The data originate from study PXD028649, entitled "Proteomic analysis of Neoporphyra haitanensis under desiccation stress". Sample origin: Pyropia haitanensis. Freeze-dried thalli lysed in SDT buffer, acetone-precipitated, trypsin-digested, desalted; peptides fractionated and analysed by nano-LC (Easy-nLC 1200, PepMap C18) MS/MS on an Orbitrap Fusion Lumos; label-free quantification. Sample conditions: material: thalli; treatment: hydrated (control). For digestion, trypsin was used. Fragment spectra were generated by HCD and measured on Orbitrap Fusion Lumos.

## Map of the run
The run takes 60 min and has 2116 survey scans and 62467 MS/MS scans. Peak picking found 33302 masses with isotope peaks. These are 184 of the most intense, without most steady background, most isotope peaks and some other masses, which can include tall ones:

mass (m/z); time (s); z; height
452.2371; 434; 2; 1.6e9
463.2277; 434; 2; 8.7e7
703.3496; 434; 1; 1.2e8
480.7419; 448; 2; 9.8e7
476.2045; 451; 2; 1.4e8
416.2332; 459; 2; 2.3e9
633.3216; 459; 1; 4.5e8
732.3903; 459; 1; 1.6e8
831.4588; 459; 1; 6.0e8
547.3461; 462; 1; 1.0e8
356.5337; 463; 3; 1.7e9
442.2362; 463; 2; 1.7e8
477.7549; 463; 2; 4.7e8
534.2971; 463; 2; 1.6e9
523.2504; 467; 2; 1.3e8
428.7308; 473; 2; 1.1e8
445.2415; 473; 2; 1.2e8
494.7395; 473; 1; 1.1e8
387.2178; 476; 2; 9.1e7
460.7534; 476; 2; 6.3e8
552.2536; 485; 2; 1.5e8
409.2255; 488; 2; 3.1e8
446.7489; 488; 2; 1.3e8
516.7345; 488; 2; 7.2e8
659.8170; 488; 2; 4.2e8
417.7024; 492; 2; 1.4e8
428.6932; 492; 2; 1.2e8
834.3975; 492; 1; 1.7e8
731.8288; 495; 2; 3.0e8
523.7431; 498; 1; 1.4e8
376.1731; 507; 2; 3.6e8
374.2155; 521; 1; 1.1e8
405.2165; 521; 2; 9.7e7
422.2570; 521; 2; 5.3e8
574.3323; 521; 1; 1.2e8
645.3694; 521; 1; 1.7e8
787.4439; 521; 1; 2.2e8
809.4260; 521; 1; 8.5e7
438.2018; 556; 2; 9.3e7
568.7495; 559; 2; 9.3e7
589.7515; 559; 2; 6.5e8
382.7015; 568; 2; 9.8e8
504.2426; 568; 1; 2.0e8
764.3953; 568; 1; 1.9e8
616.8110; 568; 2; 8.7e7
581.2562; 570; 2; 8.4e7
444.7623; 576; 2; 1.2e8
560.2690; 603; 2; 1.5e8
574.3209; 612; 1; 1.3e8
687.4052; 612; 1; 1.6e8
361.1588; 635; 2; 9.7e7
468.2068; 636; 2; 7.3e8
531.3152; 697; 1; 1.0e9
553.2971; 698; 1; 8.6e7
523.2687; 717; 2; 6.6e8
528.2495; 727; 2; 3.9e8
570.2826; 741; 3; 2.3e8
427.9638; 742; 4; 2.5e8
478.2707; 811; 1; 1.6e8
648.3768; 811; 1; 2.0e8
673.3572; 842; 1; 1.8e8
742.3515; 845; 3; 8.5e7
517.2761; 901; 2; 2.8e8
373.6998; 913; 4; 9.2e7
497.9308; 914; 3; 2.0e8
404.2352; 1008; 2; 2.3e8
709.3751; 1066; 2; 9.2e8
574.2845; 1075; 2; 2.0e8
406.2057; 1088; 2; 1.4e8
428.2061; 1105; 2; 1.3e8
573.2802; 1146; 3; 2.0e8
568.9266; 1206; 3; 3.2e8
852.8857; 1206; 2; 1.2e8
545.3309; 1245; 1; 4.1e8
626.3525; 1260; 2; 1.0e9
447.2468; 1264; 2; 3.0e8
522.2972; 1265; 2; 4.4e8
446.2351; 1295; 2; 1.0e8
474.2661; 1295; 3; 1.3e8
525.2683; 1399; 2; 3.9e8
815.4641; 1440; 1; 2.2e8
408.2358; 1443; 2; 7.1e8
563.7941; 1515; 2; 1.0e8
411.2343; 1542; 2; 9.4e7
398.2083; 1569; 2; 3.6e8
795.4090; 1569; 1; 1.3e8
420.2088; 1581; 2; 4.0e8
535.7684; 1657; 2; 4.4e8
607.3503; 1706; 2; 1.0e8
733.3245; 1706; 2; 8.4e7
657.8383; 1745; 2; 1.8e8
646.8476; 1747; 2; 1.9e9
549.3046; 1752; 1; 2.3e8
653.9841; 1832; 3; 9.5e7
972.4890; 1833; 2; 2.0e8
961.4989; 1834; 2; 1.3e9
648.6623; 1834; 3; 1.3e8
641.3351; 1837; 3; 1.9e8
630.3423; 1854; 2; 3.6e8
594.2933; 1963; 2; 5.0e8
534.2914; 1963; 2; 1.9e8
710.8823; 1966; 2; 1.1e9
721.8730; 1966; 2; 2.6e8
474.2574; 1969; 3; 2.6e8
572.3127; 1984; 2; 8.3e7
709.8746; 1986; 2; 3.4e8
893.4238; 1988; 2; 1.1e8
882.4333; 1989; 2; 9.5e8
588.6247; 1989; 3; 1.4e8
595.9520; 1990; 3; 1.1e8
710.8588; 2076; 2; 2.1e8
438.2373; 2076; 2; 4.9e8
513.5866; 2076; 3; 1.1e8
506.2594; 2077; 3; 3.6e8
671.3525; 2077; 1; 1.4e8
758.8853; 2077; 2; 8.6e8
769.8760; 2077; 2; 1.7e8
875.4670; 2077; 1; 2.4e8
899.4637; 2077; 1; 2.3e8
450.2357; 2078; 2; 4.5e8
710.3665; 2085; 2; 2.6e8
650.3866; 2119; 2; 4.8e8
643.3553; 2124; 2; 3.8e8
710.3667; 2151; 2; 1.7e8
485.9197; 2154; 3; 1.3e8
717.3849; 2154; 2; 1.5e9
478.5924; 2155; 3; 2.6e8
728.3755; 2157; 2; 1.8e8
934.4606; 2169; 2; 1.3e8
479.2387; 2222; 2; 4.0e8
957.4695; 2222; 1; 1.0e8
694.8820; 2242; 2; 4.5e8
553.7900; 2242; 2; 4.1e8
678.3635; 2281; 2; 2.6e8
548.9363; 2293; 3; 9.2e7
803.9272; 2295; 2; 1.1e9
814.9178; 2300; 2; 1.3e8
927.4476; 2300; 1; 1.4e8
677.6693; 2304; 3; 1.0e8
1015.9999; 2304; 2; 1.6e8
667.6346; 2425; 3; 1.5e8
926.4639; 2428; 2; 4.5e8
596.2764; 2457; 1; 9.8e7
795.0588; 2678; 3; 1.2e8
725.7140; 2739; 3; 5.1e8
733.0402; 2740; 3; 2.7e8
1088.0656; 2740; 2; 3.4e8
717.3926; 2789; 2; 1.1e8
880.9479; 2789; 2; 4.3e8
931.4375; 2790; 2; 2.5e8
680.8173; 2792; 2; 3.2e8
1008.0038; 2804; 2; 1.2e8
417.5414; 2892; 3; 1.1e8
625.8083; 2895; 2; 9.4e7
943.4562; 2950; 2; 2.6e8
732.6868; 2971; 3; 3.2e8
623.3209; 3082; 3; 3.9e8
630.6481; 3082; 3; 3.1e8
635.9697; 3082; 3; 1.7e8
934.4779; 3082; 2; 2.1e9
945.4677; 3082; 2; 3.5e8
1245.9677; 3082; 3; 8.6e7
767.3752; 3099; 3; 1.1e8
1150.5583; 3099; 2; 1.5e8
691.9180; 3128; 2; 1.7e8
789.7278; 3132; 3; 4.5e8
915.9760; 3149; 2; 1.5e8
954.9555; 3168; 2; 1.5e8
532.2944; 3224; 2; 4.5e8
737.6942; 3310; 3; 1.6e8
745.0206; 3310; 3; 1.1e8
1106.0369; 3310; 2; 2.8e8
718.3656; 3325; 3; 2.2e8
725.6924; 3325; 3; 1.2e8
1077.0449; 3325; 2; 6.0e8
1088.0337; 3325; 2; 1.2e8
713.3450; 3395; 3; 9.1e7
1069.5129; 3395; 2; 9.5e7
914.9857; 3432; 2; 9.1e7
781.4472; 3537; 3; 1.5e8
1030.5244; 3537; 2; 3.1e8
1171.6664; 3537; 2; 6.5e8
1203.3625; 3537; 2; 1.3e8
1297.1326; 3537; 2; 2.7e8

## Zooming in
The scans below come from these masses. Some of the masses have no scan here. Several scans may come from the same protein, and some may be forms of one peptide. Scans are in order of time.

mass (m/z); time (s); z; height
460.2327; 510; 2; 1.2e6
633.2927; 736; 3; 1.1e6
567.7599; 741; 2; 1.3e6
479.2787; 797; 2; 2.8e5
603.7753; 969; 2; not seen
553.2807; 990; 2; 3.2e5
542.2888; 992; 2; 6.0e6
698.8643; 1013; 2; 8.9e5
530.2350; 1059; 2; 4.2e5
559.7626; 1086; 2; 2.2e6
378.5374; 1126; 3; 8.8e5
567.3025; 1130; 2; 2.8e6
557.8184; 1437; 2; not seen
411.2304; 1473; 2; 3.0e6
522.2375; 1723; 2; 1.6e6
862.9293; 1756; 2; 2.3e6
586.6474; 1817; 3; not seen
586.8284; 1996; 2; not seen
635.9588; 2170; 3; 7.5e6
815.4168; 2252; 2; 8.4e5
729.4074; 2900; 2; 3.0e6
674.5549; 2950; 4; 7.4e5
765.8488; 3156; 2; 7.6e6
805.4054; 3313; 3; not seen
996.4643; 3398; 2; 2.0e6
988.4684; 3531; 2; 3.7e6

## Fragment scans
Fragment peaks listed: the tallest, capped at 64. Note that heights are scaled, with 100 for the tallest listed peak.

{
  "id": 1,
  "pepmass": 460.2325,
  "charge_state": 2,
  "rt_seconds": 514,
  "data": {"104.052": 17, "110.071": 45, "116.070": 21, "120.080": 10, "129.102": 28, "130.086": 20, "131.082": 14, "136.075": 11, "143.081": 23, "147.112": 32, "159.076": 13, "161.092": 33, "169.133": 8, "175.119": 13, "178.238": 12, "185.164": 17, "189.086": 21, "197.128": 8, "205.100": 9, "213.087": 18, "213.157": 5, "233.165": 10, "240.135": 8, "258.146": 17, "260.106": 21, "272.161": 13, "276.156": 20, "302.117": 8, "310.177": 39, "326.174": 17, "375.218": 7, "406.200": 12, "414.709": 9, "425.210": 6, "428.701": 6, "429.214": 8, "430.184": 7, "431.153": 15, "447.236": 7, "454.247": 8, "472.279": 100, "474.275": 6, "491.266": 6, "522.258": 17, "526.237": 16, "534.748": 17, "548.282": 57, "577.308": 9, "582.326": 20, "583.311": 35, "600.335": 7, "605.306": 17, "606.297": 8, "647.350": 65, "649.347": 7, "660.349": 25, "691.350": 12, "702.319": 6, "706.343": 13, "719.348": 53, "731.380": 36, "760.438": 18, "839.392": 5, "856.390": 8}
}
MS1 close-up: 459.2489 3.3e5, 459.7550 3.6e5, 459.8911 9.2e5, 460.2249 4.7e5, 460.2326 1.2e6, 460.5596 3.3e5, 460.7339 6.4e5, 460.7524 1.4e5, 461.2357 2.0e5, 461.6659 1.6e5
Fragment annotation: y1+ +K at 147.112, y2+ +E at 276.156, y3+ +V at 375.218, y4+ +P at 472.279, y5+ +Q at 600.335, y6+ +M at 731.380, b2+ +ST at 189.086, y1-H2O+ at 129.102, y1-NH3+ at 130.086, y2-H2O+ at 258.146, y5-H2O+ at 582.326, y5-NH3+ at 583.311, b3-H2O+ at 302.117, b4-H2O+ at 430.184, b4-NH3+ at 431.153, a2+ at 161.092, imm. M at 104.052
Proposed sequence: STMQPVEK
Confidence in the match: 0.98
From: Heat shock protein 70-2 (HSP70-2, V9VFS4, Pyropia haitanensis)

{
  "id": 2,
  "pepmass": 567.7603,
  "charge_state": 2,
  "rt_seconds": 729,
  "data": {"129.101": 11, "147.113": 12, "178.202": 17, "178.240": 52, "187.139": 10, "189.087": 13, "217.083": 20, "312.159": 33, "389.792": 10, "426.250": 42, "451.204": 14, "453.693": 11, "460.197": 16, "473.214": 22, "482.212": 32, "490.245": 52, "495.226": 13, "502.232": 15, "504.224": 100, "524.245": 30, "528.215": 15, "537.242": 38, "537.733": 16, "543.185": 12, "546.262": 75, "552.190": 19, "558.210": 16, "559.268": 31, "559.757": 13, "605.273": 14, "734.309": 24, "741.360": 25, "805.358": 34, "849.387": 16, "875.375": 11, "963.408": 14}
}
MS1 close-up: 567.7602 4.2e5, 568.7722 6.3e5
Fragment annotation: y4+ at 490.245, y5+ +D at 605.273, y6+ +E at 734.309, y7+ +A at 805.358, b2+ +DT at 217.083, y4-CH4SO+ at 426.250, y4-NH3+ at 473.214, y8-NH3++ at 451.204, b3-H2O+ at 312.159, a2+ at 189.087
Proposed sequence: DTLAEDPAM[Oxidation]R
Confidence in the match: 0.99
From: Uncharacterized protein (I4F81_005209, A0ACC3BYS5, Pyropia yezoensis)

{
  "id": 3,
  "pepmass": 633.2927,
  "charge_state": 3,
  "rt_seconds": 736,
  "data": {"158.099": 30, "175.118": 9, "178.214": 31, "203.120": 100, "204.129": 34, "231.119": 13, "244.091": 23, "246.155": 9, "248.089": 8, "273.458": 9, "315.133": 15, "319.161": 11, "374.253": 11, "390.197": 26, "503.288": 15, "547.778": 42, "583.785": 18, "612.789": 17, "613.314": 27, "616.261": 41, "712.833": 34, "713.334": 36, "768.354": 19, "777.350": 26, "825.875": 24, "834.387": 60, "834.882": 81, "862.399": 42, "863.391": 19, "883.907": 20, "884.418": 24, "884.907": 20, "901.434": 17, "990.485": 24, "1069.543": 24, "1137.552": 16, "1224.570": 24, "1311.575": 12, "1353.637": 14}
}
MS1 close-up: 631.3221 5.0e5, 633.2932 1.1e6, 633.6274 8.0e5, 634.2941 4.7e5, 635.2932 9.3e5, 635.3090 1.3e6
Fragment annotation: y1+ +R at 175.118, y2+ +A at 246.155, y3+ +K at 374.253, y4+ +E at 503.288, y7+ +DED at 862.399, y8+ +K at 990.485, y9+ +F at 1137.552, y10+ +S at 1224.570, y10++ at 612.789, y11+ +E at 1353.637, y12++ +A at 712.833, y13++ +E at 777.350, y14++ +N at 834.387, y15++ +V at 883.907, b2+ +MV at 231.119, y13-H2O++ at 768.354, y14-NH3++ at 825.875, a2+ at 203.120, NE internal at 244.091, y12++ iso1 at 713.334, y14++ iso1 at 834.882
Proposed sequence: MVNEAESFKDEDEKAR
Confidence in the match: 0.99
From: Heat shock protein 70-2 (HSP70-2, V9VFS4, Pyropia haitanensis)

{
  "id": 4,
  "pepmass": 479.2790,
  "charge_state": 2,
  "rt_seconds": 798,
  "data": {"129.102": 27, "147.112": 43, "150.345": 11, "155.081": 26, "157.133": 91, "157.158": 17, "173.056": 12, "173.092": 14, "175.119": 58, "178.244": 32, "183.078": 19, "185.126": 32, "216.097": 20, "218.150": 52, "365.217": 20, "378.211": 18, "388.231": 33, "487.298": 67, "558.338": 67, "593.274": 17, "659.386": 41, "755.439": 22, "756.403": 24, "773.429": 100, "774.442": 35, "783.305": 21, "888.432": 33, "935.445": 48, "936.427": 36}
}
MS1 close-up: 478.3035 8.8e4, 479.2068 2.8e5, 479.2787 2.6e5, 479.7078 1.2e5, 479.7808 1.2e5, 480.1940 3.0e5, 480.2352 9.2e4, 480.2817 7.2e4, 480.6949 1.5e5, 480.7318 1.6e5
Fragment annotation: y1+ +R at 175.119, y3+ +VN at 388.231, y4+ +V at 487.298, y5+ +A at 558.338, y6+ +T at 659.386, y7+ +N at 773.429, b2+ +AL at 185.126, y7-NH3+ at 756.403, y7-H2O++ at 378.211, a2+ at 157.133, TA-H2O internal at 155.081, TA internal at 173.092, NT internal at 216.097
Proposed sequence: ALNTAVVNR
Confidence in the match: 0.99
From: Uncharacterized protein (I4F81_010555, A0ACC3CDM9, Pyropia yezoensis)

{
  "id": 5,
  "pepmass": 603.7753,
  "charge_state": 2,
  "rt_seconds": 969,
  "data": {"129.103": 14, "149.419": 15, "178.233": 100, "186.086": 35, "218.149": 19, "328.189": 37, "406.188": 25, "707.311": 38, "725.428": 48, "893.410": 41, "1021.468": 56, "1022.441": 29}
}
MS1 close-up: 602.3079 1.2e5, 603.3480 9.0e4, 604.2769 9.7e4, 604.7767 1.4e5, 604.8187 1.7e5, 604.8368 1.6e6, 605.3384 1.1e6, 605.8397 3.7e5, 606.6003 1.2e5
Fragment annotation: y4+ at 406.188, y6+ +WD at 707.311, y8+ +SV at 893.410, y10+ +GA at 1021.468, b2+ +GQ at 186.086, y1-H2O+ at 129.103
Proposed sequence: GQGASVWDSDGK
Confidence in the match: 0.85
Other possibilities: something else 0.15
From: Uncharacterized protein (I4F81_008259, A0ACC3C6Z7, Pyropia yezoensis)

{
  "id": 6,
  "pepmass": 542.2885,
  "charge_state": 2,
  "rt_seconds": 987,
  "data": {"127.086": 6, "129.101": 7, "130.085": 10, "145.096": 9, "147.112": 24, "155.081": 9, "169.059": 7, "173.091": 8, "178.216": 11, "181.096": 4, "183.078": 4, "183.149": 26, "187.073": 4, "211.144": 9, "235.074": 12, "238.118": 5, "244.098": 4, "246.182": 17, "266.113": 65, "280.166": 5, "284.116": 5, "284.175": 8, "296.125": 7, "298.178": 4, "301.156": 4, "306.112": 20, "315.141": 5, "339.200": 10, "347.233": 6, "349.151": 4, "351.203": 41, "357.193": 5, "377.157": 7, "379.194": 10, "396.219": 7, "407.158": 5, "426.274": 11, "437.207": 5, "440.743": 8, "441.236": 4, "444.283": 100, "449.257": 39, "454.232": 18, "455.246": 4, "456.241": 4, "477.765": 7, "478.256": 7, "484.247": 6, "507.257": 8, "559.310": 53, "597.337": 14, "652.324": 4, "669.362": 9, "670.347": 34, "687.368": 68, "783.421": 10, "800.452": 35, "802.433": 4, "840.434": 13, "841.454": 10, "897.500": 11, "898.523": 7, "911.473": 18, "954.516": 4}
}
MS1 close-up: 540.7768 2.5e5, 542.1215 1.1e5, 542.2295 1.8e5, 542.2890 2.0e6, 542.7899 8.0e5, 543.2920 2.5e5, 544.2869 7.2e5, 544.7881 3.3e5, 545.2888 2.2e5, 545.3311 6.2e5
Fragment annotation: y1+ +K at 147.112, y2+ +V at 246.182, y3+ +T at 347.233, y4+ +P at 444.283, y5+ +D at 559.310, y6+ +Q at 687.368, y7+ +L at 800.452, y8+ +P at 897.500, y8++ at 449.257, y9+ +G at 954.516, y9++ at 477.765, b2+ +EG at 187.073, y1-H2O+ at 129.101, y1-NH3+ at 130.085, y4-H2O+ at 426.274, y6-H2O+ at 669.362, y6-NH3+ at 670.347, y7-NH3+ at 783.421, y8-NH3++ at 440.743, b2-H2O+ at 169.059, b3-H2O+ at 266.113, b4-H2O+ at 379.194, b5-H2O+ at 507.257, GP-CO internal at 127.086, GP internal at 155.081, PL-CO internal at 183.149, PL internal at 211.144, PTV-H2O internal at 280.166, PTV internal at 298.178, PLQD internal at 454.232
Proposed sequence: EGPLQDPTVK
Confidence in the match: 0.99
From: Uncharacterized protein (I4F81_012608, A0ACC3CJK3, Pyropia yezoensis)

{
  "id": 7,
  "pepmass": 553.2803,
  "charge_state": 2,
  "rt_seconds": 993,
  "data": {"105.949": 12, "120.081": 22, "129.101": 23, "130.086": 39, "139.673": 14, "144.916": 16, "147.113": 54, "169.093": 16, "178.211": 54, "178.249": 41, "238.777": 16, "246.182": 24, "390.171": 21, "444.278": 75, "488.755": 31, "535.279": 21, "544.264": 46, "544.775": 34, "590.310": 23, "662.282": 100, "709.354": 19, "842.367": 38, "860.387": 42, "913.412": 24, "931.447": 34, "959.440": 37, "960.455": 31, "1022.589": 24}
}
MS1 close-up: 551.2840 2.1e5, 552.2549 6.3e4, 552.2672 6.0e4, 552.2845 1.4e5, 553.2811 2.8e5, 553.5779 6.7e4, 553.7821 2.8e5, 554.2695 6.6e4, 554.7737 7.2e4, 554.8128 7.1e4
Compared with scan 6, this peptide measures about 21.98 Da heavier. Recurring here: that scan's y1+, y2+ and y4+. Shifted by that mass, divided by the ion's charge: scan 6's y6+ to 709.354, y9++ to 488.755.
Fragment annotation: y1+ +K at 147.113, y2+ +V at 246.182, y4+ +PT at 444.278, y6+ +QD[Cation:Na] at 709.354, y9++ +GPL at 488.755, b6+ at 662.282, b8+ +PT at 860.387, b9+ +V at 959.440, y1-H2O+ at 129.101, y1-NH3+ at 130.086, b8-H2O+ at 842.367, a9+ at 931.447, prec-H2O++ at 544.264, prec-NH3++ at 544.775
Proposed sequence: EGPLQDPTVK plus a sodium ion in place of a proton (+21.982 Da), site not determined
Confidence in the match: 0.90
From: Uncharacterized protein (I4F81_012608, A0ACC3CJK3, Pyropia yezoensis)

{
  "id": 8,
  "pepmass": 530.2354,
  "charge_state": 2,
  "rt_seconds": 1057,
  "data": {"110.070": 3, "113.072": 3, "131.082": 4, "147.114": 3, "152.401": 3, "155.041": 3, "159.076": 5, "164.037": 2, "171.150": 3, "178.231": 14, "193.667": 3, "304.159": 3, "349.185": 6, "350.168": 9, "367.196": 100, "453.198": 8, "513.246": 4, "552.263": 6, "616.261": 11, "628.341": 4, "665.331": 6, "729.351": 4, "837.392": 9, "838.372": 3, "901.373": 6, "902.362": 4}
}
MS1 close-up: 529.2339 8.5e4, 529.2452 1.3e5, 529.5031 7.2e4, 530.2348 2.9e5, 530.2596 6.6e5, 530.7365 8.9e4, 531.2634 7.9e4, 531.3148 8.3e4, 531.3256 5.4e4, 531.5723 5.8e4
Fragment annotation: y3+ +MM[Oxidation]R at 453.198, y4+ +Y at 616.261, y5+ +L at 729.351, y7+ +GD at 901.373, b2+ +GT at 159.076, y4-CH4SO+ at 552.263, y7-CH4SO+ at 837.392, a2+ at 131.082
Proposed sequence: GTGDLYMM[Oxidation]R
Confidence in the match: 0.50
Other possibilities: GTGDLYM[Oxidation]MR 0.50
From: Uncharacterized protein (I4F81_005209, A0ACC3BYS5, Pyropia yezoensis)

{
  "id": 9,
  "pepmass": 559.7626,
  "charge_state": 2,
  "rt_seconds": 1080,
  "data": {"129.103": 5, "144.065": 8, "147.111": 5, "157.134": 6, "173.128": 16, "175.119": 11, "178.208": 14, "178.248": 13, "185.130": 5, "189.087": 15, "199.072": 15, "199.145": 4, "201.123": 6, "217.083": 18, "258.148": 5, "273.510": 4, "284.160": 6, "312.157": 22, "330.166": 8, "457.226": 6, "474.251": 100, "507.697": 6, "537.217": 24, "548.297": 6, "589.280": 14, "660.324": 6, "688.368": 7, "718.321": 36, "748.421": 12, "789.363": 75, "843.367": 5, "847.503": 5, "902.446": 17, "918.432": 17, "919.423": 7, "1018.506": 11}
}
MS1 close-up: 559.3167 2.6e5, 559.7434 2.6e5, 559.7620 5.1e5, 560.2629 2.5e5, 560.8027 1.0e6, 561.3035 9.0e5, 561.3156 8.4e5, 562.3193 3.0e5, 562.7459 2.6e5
Against scan 2, the neutral mass is about 16.00 Da lighter. Shared peaks include that scan's b2+. Shifted by that mass: scan 2's y4+ to 474.251, y5+ to 589.280, y6+ to 718.321, y7+ to 789.363.
Fragment annotation: y1+ +R at 175.119, y4+ +PAM at 474.251, y5+ +D at 589.280, y6+ +E at 718.321, y7+ +A at 789.363, y8+ +L at 902.446, b2+ +DT at 217.083, b3+ +L at 330.166, y4-NH3+ at 457.226, b2-H2O+ at 199.072, b3-H2O+ at 312.157, a2+ at 189.087, LA-CO internal at 157.134, LA internal at 185.130
Proposed sequence: DTLAEDPAMR
Confidence in the match: 0.99
From: Uncharacterized protein (I4F81_005209, A0ACC3BYS5, Pyropia yezoensis)

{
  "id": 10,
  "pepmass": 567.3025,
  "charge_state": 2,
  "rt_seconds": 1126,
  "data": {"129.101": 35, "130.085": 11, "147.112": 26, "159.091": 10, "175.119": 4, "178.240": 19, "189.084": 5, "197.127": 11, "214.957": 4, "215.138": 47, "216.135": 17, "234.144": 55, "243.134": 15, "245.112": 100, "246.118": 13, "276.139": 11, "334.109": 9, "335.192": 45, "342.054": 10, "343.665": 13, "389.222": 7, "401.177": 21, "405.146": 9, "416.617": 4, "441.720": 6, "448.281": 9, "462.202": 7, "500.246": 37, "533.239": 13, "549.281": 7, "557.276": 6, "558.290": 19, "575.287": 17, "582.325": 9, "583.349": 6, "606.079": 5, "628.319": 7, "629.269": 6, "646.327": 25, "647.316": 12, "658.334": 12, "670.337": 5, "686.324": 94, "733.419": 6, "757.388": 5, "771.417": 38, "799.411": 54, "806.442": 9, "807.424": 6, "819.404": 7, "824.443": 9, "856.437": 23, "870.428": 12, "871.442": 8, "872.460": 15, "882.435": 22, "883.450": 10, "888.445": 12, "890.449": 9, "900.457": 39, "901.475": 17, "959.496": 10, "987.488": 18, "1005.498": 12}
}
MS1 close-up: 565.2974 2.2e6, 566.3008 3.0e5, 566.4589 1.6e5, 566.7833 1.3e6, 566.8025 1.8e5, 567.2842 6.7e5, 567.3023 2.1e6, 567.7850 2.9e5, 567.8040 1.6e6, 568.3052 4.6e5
Fragment annotation: y1+ +K at 147.112, y2+ +S at 234.144, y3+ +T at 335.192, y6+ +VWI at 733.419, b3+ +RED at 401.177, b4+ +V at 500.246, b5+ +W at 686.324, b5++ at 343.665, b6+ +I at 799.411, b7+ +T at 900.457, b8+ +S at 987.488, y1-H2O+ at 129.101, y1-NH3+ at 130.085, y2-H2O+ at 216.135, a5+ at 658.334, a6+ at 771.417, a7+ at 872.460, a8+ at 959.496, prec-H2O++ at 558.290, IT-H2O internal at 197.127, IT internal at 215.138, imm. W at 159.091
Proposed sequence: REDVWITSK
Confidence in the match: 0.99
From: Uncharacterized protein (I4F81_012608, A0ACC3CJK3, Pyropia yezoensis)

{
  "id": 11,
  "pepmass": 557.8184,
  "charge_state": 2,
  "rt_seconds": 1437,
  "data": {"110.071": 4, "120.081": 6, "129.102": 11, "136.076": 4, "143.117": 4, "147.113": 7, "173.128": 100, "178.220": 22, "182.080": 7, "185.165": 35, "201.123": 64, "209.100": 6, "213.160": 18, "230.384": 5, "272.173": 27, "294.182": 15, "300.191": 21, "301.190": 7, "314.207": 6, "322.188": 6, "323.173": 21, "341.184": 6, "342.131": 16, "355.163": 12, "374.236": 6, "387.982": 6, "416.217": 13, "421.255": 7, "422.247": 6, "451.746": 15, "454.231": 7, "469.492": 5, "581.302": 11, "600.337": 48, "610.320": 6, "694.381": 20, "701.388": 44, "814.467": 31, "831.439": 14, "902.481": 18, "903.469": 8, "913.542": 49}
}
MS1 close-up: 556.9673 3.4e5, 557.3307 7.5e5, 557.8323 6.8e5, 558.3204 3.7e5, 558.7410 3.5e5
Fragment annotation: y1+ +K at 147.113, y2+ +F at 294.182, y5+ +ASE at 581.302, y6+ +L at 694.381, y7+ +H at 831.439, y7++ at 416.217, y8+ +A at 902.481, y8++ at 451.746, b2+ +LV at 213.160, b4+ +AH at 421.255, y1-H2O+ at 129.102, a2+ at 185.165, AHL internal at 322.188, imm. H at 110.071, imm. F at 120.081
Proposed sequence: LVAHLASEFK
Confidence in the match: 0.99
From: Heat shock protein 70-2 (HSP70-2, V9VFS4, Pyropia haitanensis)
Likely co-fragmented peptide: TVVLTPEQVK (2+, m/z 557.33): b2+ at 201.123, b3+ at 300.191, y5+ at 600.337, y6+ at 701.388, y7+ at 814.467, y8+ at 913.542

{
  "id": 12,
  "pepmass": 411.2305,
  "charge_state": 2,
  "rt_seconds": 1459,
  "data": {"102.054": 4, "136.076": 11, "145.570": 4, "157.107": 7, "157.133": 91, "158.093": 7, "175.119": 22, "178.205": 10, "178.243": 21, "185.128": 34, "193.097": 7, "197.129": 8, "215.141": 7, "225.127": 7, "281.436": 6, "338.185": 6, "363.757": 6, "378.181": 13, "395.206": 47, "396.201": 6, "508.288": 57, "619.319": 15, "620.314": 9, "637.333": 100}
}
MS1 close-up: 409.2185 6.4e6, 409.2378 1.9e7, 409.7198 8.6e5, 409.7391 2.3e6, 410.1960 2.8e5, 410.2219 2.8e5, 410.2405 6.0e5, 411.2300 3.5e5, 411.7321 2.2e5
Fragment annotation: y1+ +R at 175.119, y2+ +Y at 338.185, y3+ +G at 395.206, y4+ +L at 508.288, y5+ +E at 637.333, b2+ +AL at 185.128, y1-NH3+ at 158.093, y3-NH3+ at 378.181, y5-H2O+ at 619.319, y5-NH3+ at 620.314, a2+ at 157.133, imm. E at 102.054, imm. Y at 136.076
Proposed sequence: ALELGYR
Confidence in the match: 0.99
From: Uncharacterized protein (I4F81_012608, A0ACC3CJK3, Pyropia yezoensis)

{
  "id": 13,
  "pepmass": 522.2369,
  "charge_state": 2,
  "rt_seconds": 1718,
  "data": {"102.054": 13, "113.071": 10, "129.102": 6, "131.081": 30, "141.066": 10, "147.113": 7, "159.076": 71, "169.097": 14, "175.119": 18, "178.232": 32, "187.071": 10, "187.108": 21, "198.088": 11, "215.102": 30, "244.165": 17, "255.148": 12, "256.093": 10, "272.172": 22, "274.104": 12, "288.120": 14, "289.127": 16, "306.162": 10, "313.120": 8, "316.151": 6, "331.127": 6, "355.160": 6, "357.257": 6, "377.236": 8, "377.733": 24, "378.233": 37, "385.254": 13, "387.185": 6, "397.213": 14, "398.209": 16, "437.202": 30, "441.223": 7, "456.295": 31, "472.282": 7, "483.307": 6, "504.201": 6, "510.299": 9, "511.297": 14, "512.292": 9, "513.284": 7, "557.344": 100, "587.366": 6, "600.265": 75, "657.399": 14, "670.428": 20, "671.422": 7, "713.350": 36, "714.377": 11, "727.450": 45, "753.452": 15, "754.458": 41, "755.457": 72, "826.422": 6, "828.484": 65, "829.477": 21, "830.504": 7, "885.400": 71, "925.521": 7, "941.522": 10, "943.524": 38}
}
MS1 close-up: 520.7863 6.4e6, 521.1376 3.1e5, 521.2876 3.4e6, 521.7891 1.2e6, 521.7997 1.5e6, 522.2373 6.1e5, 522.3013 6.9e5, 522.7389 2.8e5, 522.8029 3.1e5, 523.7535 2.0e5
Fragment annotation: y1+ +R at 175.119, y2+ +M at 306.162, y3+ +M at 437.202, y4+ +Y at 600.265, y5+ +L at 713.350, y7+ +GD at 885.400, b2+ +GT at 159.076, b4+ +GD at 331.127, b2-H2O+ at 141.066, b3-H2O+ at 198.088, a2+ at 131.081, TGD-H2O internal at 256.093, TGD internal at 274.104
Proposed sequence: GTGDLYMMR
Confidence in the match: 0.99
From: Uncharacterized protein (I4F81_005209, A0ACC3BYS5, Pyropia yezoensis)
Likely co-fragmented peptide: VDTGLTALPR (2+, m/z 521.80): b2+ at 215.102, y2+ at 272.172, b3+ at 316.151, y3+ at 385.254, y4+ at 456.295, y5+ at 557.344, y6+ at 670.428, y7+ at 727.450, y9+ at 943.524

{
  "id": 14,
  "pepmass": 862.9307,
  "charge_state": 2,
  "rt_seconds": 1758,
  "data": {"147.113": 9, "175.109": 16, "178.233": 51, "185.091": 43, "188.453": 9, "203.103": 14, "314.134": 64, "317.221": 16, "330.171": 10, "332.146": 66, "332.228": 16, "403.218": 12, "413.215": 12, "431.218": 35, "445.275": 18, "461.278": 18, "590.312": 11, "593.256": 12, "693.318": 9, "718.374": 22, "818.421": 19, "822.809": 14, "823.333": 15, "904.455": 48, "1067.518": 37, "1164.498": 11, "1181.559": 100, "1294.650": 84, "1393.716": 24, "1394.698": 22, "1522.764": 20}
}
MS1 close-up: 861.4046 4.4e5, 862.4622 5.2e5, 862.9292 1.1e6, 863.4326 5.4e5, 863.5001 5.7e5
Fragment annotation: y1+ +K at 147.113, y3+ +GK at 332.228, y4+ +E at 461.278, y5+ +E at 590.312, y6+ +Q at 718.374, y7+ +W at 904.455, y8+ +Y at 1067.518, y9+ +N at 1181.559, y10+ +I at 1294.650, y11+ +V at 1393.716, y12+ +E at 1522.764, b2+ +TT at 203.103, b3+ +E at 332.146, b4+ +V at 431.218, b2-H2O+ at 185.091, b3-H2O+ at 314.134, a2+ at 175.109, a4+ at 403.218
Proposed sequence: TTEVINYWQEEGKK
Confidence in the match: 0.99
From: Small ribosomal subunit protein cS23 (ycf65, Q1XDD6, Pyropia yezoensis)

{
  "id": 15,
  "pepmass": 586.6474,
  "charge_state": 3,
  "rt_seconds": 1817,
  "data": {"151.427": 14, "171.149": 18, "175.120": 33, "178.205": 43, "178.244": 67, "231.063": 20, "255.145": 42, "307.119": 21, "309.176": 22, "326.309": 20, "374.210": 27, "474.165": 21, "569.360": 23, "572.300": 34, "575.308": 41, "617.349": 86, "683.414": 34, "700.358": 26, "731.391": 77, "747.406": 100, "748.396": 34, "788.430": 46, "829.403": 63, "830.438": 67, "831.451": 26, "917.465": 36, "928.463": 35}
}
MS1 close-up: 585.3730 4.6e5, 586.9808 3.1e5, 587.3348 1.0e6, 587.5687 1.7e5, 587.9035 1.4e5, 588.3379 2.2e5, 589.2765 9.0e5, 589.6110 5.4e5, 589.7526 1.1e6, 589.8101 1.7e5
Fragment annotation: y1+ +R at 175.120, y5+ at 617.349, y5++ at 309.176, y6+ +N at 731.391, b5+ at 572.300, b6+ +Q at 700.358, b7+ +E at 829.403, b8+ +V at 928.463
Proposed sequence: KQSEVQEVVNPIMTR
Confidence in the match: 0.99
From: Heat shock protein 70-2 (HSP70-2, V9VFS4, Pyropia haitanensis)

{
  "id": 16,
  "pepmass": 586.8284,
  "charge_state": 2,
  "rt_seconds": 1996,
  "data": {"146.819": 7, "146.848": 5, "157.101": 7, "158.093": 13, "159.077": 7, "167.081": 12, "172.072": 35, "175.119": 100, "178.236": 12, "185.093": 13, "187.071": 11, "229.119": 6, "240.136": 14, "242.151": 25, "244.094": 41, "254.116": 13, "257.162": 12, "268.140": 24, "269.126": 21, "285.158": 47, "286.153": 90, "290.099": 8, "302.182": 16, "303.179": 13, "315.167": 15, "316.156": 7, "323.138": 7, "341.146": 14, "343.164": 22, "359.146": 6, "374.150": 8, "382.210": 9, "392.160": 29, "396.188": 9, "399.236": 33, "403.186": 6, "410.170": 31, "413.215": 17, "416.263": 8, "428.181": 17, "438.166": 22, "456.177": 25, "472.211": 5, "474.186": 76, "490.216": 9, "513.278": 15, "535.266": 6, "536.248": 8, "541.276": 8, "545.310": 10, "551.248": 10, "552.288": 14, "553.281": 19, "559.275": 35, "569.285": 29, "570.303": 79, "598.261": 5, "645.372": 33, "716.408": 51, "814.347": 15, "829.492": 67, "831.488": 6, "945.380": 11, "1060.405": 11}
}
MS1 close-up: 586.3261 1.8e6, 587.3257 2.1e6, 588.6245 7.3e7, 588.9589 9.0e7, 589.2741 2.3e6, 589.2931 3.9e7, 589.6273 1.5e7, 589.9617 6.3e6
Fragment annotation: y1+ +R at 175.119, y6+ at 645.372, y7+ +A at 716.408, y8+ +I at 829.492, b2+ +DA at 187.071, b3+ +G at 244.094, b4+ +V at 343.164, y1-NH3+ at 158.093, a2+ at 159.077, a4+ at 315.167, IAG internal at 242.151, GLN internal at 285.158
Proposed sequence: DAGVIAGLNVSR via the M+1 peak
Confidence in the match: 0.99
From: Heat shock protein 70-2 (HSP70-2, V9VFS4, Pyropia haitanensis)

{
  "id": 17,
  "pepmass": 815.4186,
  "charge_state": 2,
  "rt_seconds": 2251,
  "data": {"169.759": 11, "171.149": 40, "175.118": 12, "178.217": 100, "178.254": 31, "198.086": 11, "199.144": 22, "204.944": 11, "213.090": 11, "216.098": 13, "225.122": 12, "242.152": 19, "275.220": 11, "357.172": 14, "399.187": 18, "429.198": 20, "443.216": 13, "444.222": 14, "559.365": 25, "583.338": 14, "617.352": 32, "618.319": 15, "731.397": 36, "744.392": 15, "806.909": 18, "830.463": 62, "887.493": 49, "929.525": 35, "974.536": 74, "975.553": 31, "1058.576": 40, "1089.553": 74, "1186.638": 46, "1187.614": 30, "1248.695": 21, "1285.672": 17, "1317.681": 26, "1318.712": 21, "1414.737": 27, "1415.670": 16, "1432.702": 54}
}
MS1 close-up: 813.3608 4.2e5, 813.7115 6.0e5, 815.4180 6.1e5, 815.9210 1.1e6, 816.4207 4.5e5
Relative to scan 15, this peptide measures about 128.10 Da lighter. Shared peaks include scan 15's y1+, y5+ and y6+.
Fragment annotation: y1+ +R at 175.118, y5+ at 617.352, y6+ +N at 731.397, y7+ +V at 830.463, y8+ +V at 929.525, y9+ +E at 1058.576, y10+ +Q at 1186.638, y11+ +V at 1285.672, y12+ +E at 1414.737, b2+ +QS at 216.098, b2-H2O+ at 198.086, prec-NH3++ at 806.909
Proposed sequence: QSEVQEVVNPIMTR
Confidence in the match: 0.99
From: Heat shock protein 70-2 (HSP70-2, V9VFS4, Pyropia haitanensis)

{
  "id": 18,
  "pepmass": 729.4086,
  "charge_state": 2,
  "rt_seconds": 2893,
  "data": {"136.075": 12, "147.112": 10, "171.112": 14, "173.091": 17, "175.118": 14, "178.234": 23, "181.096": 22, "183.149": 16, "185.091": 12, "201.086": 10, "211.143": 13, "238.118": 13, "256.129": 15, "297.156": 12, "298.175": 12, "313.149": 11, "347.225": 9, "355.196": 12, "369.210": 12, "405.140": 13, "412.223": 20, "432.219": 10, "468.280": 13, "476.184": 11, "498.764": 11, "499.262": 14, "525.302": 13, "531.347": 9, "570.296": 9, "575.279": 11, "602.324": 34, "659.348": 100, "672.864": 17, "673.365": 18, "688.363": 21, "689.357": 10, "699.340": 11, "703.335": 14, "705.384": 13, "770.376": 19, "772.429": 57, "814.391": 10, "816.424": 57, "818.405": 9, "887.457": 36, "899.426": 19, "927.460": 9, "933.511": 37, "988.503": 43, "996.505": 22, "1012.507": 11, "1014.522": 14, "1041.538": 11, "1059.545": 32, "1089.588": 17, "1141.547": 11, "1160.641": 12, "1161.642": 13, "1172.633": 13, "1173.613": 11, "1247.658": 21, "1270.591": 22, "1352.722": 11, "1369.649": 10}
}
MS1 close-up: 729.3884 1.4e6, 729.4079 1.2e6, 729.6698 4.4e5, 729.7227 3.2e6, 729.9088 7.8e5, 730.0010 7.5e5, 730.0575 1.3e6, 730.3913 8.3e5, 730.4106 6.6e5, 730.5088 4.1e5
Fragment annotation: y1+ +K at 147.112, y3+ +TV at 347.225, y5+ +LA at 531.347, y9+ at 933.511, y11+ +GV at 1089.588, y12+ +A at 1160.641, y13+ +S at 1247.658, y14++ +P at 672.864, b2+ +LP at 211.143, b3+ +S at 298.175, b4+ +A at 369.210, b6+ +GV at 525.302, b10+ at 927.460, a2+ at 183.149, y14++ iso1 at 673.365, y12+ iso1 at 1161.642
Proposed sequence: LPSAGVGDMVLATVK
Confidence in the match: 0.99
From: Uncharacterized protein (I4F81_000174, A0ACC3BIE9, Pyropia yezoensis)

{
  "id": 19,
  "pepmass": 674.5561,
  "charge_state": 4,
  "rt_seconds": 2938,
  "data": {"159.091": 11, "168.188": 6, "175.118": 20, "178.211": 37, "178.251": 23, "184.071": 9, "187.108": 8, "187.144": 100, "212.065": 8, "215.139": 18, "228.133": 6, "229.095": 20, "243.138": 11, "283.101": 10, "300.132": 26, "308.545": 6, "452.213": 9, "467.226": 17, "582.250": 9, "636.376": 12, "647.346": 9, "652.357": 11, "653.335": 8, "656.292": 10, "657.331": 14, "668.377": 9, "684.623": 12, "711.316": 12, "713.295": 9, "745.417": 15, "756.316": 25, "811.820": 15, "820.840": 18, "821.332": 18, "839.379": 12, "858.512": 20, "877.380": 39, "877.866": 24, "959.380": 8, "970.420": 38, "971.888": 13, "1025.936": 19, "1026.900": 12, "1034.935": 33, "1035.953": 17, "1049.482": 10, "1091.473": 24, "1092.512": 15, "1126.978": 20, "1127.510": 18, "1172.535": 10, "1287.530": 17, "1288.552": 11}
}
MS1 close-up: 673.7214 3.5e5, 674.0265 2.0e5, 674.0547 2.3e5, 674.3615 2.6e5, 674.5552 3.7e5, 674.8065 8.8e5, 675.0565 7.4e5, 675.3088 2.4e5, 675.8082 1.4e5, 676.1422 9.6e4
Fragment annotation: y1+ +R at 175.118, y3+ +YE at 467.226, y4+ +D at 582.250, y6+ +KE at 839.379, y10+ at 1287.530, y12++ +SH at 756.316, y13++ +E at 820.840, y14++ +L at 877.380, y15++ +W at 970.420, y16++ +E at 1034.935, y17++ +L at 1091.473, y18++ +A at 1126.978, b2+ +TI at 215.139, y13-H2O++ at 811.820, y16-H2O++ at 1025.936, y21-H2O++ at 1288.552, a2+ at 187.144, IN internal at 228.133, NN internal at 229.095, NNA internal at 300.132, imm. W at 159.091
Proposed sequence: TINNALEWLESHDMSDKEDYER
Confidence in the match: 0.99
From: Heat shock protein 70-2 (HSP70-2, V9VFS4, Pyropia haitanensis)

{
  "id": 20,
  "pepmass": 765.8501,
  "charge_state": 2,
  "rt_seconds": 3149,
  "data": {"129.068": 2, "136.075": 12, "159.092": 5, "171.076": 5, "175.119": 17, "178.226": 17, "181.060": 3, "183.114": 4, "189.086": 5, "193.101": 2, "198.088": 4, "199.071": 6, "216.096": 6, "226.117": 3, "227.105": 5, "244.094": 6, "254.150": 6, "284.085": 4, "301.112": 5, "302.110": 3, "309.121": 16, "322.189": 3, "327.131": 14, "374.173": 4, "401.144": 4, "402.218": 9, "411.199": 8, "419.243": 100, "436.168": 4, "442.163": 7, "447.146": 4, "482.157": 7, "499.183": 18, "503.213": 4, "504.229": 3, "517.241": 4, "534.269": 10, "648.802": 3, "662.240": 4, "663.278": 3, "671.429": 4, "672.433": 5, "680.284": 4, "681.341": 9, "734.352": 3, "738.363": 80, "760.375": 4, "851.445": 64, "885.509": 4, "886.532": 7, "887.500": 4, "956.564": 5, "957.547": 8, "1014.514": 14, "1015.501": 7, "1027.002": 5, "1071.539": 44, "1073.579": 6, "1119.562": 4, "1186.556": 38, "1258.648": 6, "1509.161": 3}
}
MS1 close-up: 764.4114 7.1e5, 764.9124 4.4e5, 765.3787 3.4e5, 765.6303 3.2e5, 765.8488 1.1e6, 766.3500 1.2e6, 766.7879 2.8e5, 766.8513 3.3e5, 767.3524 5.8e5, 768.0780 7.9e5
Fragment annotation: y1+ +R at 175.119, y2+ +F at 322.189, y3+ +P at 419.243, y4+ +D at 534.269, y5+ +F at 681.341, y6+ +G at 738.363, y7+ +L at 851.445, y8+ +Y at 1014.514, y9+ +G at 1071.539, y10+ +D at 1186.556, y3-NH3+ at 402.218, y4-NH3+ at 517.241, y11-H2O++ at 648.802, b2-H2O+ at 199.071, b3-H2O+ at 327.131, b4-H2O+ at 442.163, b5-H2O+ at 499.183, b6-H2O+ at 662.240, a2+ at 189.086, QD internal at 244.094, imm. Y at 136.075
Proposed sequence: ESQDGYLGFDPFR
Confidence in the match: 0.99
From: Uncharacterized protein (I4F81_008211, A0ACC3C5V3, Pyropia yezoensis)

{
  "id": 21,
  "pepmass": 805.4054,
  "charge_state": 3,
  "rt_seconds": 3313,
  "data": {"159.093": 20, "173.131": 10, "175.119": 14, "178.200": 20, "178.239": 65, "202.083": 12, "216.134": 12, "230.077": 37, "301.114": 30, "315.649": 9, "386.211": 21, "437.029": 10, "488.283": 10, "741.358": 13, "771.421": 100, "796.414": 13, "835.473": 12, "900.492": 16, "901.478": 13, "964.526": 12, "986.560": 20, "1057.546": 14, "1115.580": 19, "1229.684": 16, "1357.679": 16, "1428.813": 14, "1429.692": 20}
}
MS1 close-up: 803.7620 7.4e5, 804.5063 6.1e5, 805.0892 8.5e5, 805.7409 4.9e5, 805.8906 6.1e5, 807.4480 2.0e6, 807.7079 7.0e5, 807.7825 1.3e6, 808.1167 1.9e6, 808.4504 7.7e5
Fragment annotation: y1+ +R at 175.119, y4+ +IAE at 488.283, y6+ +PW at 771.421, y6++ at 386.211, y8+ +SK at 986.560, y9+ +E at 1115.580, y14++ at 835.473, y16++ +EE at 964.526, y17++ +W at 1057.546, b2+ +ND at 230.077, b3+ +A at 301.114, a2+ at 202.083, SK internal at 216.134, imm. W at 159.093
Proposed sequence: NDAWEELKAELESKPWIAER
Confidence in the match: 0.90
From: Small ribosomal subunit protein cS23 (ycf65, Q1XDD6, Pyropia yezoensis)

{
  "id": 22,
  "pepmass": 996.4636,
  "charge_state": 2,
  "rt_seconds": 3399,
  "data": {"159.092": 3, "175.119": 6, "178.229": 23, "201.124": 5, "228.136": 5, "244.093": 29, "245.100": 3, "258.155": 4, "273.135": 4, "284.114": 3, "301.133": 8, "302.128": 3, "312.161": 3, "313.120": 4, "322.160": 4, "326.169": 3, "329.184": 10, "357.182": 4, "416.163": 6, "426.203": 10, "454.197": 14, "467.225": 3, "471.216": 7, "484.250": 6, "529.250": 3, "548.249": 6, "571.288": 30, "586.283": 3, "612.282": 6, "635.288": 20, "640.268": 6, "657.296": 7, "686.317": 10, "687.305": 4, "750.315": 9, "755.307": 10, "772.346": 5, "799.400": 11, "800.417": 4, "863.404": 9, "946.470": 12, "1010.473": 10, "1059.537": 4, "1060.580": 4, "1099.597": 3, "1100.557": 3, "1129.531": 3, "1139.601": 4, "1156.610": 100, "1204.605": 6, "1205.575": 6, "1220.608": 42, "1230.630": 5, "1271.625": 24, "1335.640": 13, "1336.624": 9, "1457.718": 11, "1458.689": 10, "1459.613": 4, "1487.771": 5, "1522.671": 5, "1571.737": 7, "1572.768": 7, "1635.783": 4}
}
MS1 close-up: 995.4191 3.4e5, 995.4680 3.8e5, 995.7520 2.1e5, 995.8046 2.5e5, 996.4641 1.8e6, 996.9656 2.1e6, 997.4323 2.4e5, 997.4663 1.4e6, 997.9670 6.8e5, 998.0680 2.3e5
Fragment annotation: y1+ +R at 175.119, y2+ +M[Oxidation] at 322.160, y4+ +PE at 548.249, y5+ +S at 635.288, y6+ +D at 750.315, y7+ +L at 863.404, y8+ +F at 1010.473, y10+ +PL at 1220.608, y11+ +D at 1335.640, y13+ +NW at 1635.783, b3+ +AGD at 244.093, b4+ +L at 357.182, b5+ +N at 471.216, b6+ +W at 657.296, b7+ +D at 772.346, b10+ +PLF at 1129.531, y5-CH4SO+ at 571.288, y6-CH4SO+ at 686.317, y7-CH4SO+ at 799.400, y8-CH4SO+ at 946.470, y10-CH4SO+ at 1156.610, y12-CH4SO+ at 1457.718, b5-NH3+ at 454.197, b6-NH3+ at 640.268, b7-NH3+ at 755.307, a4+ at 329.184, NWD internal at 416.163, imm. W at 159.092
Proposed sequence: AGDLNWDPLFLDSPEM[Oxidation]R
Confidence in the match: 0.99
From: Uncharacterized protein (I4F81_008211, A0ACC3C5V3, Pyropia yezoensis)

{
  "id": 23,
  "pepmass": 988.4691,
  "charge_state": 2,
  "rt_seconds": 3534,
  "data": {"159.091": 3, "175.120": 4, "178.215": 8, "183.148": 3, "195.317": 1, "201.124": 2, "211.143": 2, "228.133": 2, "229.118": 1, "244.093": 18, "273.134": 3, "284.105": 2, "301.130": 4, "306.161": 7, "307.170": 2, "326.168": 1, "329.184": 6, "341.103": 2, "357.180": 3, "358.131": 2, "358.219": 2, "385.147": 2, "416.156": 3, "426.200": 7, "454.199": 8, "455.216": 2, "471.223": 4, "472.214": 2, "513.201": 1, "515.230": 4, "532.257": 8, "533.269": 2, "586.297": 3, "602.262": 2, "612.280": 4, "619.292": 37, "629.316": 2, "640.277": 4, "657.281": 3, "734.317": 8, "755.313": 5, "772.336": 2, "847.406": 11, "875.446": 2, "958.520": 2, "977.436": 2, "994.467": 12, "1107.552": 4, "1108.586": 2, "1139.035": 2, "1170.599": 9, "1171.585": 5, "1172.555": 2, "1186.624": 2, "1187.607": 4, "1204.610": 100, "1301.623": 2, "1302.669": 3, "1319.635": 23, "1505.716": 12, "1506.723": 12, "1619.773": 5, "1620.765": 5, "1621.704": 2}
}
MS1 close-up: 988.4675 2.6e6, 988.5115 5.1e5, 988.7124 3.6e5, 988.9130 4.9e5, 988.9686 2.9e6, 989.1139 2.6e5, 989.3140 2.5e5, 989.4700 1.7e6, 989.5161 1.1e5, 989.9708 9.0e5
Relative to scan 22, the neutral mass is about 15.99 Da lighter. The peaks in common include that scan's b3+, b4+, b5+, b7+ and y1+. Moved by the same mass: that scan's y4+ to 532.257, y5+ to 619.292, y6+ to 734.317, y7+ to 847.406, y8+ to 994.467.
Fragment annotation: y1+ +R at 175.120, y2+ +M at 306.161, y4+ +PE at 532.257, y5+ +S at 619.292, y6+ +D at 734.317, y7+ +L at 847.406, y8+ +F at 994.467, y9+ +L at 1107.552, y10+ +P at 1204.610, y11+ +D at 1319.635, y12+ +W at 1505.716, y13+ +N at 1619.773, b3+ +AGD at 244.093, b4+ +L at 357.180, b5+ +N at 471.223, b7+ +WD at 772.336, y4-NH3+ at 515.230, y5-NH3+ at 602.262, y8-NH3+ at 977.436, y11-H2O+ at 1301.623, b5-NH3+ at 454.199, b6-NH3+ at 640.277, b7-NH3+ at 755.313, a4+ at 329.184, DL-CO internal at 201.124, PL internal at 211.143, LN internal at 228.133, DL internal at 229.118, NW-CO internal at 273.134, NW internal at 301.130, NWD internal at 416.156, imm. W at 159.091, y12+ iso1 at 1506.723, y13+ iso1 at 1620.765
Proposed sequence: AGDLNWDPLFLDSPEMR
Confidence in the match: 0.99
From: Uncharacterized protein (I4F81_008211, A0ACC3C5V3, Pyropia yezoensis)

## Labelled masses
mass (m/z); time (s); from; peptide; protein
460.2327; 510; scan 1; STMQPVEK; HSP70-2
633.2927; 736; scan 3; MVNEAESFKDEDEKAR; HSP70-2
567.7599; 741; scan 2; DTLAEDPAM[Oxidation]R; Uncharacterized protein (A0ACC3BYS5)
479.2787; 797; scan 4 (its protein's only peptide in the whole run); ALNTAVVNR; Uncharacterized protein (A0ACC3CDM9) (rests on one peptide)
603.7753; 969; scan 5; GQGASVWDSDGK; Uncharacterized protein (A0ACC3C6Z7)
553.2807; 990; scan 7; EGPLQDPTVK, carrying a sodium ion in place of a proton (+21.982 Da) at an undetermined site; Uncharacterized protein (A0ACC3CJK3)
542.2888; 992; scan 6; EGPLQDPTVK; Uncharacterized protein (A0ACC3CJK3)
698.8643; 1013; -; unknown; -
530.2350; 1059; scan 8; GTGDLYMM[Oxidation]R (site uncertain); Uncharacterized protein (A0ACC3BYS5)
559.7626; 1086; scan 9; DTLAEDPAMR; Uncharacterized protein (A0ACC3BYS5)
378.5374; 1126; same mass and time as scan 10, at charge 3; REDVWITSK; Uncharacterized protein (A0ACC3CJK3)
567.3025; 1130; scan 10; REDVWITSK; Uncharacterized protein (A0ACC3CJK3)
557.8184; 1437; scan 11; LVAHLASEFK; HSP70-2
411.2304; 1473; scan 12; ALELGYR; Uncharacterized protein (A0ACC3CJK3)
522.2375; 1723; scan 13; GTGDLYMMR; Uncharacterized protein (A0ACC3BYS5)
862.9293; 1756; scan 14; TTEVINYWQEEGKK; ycf65
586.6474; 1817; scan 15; KQSEVQEVVNPIMTR; HSP70-2
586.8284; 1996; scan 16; DAGVIAGLNVSR via the M+1 peak; HSP70-2
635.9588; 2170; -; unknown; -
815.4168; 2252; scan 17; QSEVQEVVNPIMTR; HSP70-2
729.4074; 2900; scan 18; LPSAGVGDMVLATVK; Uncharacterized protein (A0ACC3BIE9)
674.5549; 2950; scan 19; TINNALEWLESHDMSDKEDYER; HSP70-2
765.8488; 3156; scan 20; ESQDGYLGFDPFR; Uncharacterized protein (A0ACC3C5V3)
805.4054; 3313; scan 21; NDAWEELKAELESKPWIAER; ycf65
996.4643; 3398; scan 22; AGDLNWDPLFLDSPEM[Oxidation]R; Uncharacterized protein (A0ACC3C5V3)
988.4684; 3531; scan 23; AGDLNWDPLFLDSPEMR; Uncharacterized protein (A0ACC3C5V3)

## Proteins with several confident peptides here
- Scans 1, 3, 11, 15, 16, 17 and 19: 7 peptides of Heat shock protein 70-2 (HSP70-2, V9VFS4, Pyropia haitanensis). These scans cover residues 161-172, 243-252, 318-325, 524-539 and 580-616 of its 668 residues.
- Scans 2, 8, 9 and 13: 2 peptides of Uncharacterized protein (I4F81_005209, A0ACC3BYS5, Pyropia yezoensis). These scans cover residues 341-359 of its 501 residues.
- Scans 6, 7, 10 and 12: 3 peptides of Uncharacterized protein (I4F81_012608, A0ACC3CJK3, Pyropia yezoensis). These scans cover residues 37-43, 74-82 and 226-235 of its 311 residues.
- Scans 14 and 21: 2 peptides of Small ribosomal subunit protein cS23 (ycf65, Q1XDD6, Pyropia yezoensis). These scans cover residues 44-63 and 72-85 of its 102 residues.
- Scans 20, 22 and 23: 2 peptides of Uncharacterized protein (I4F81_008211, A0ACC3C5V3, Pyropia yezoensis). These scans cover residues 77-89 and 172-188 of its 227 residues.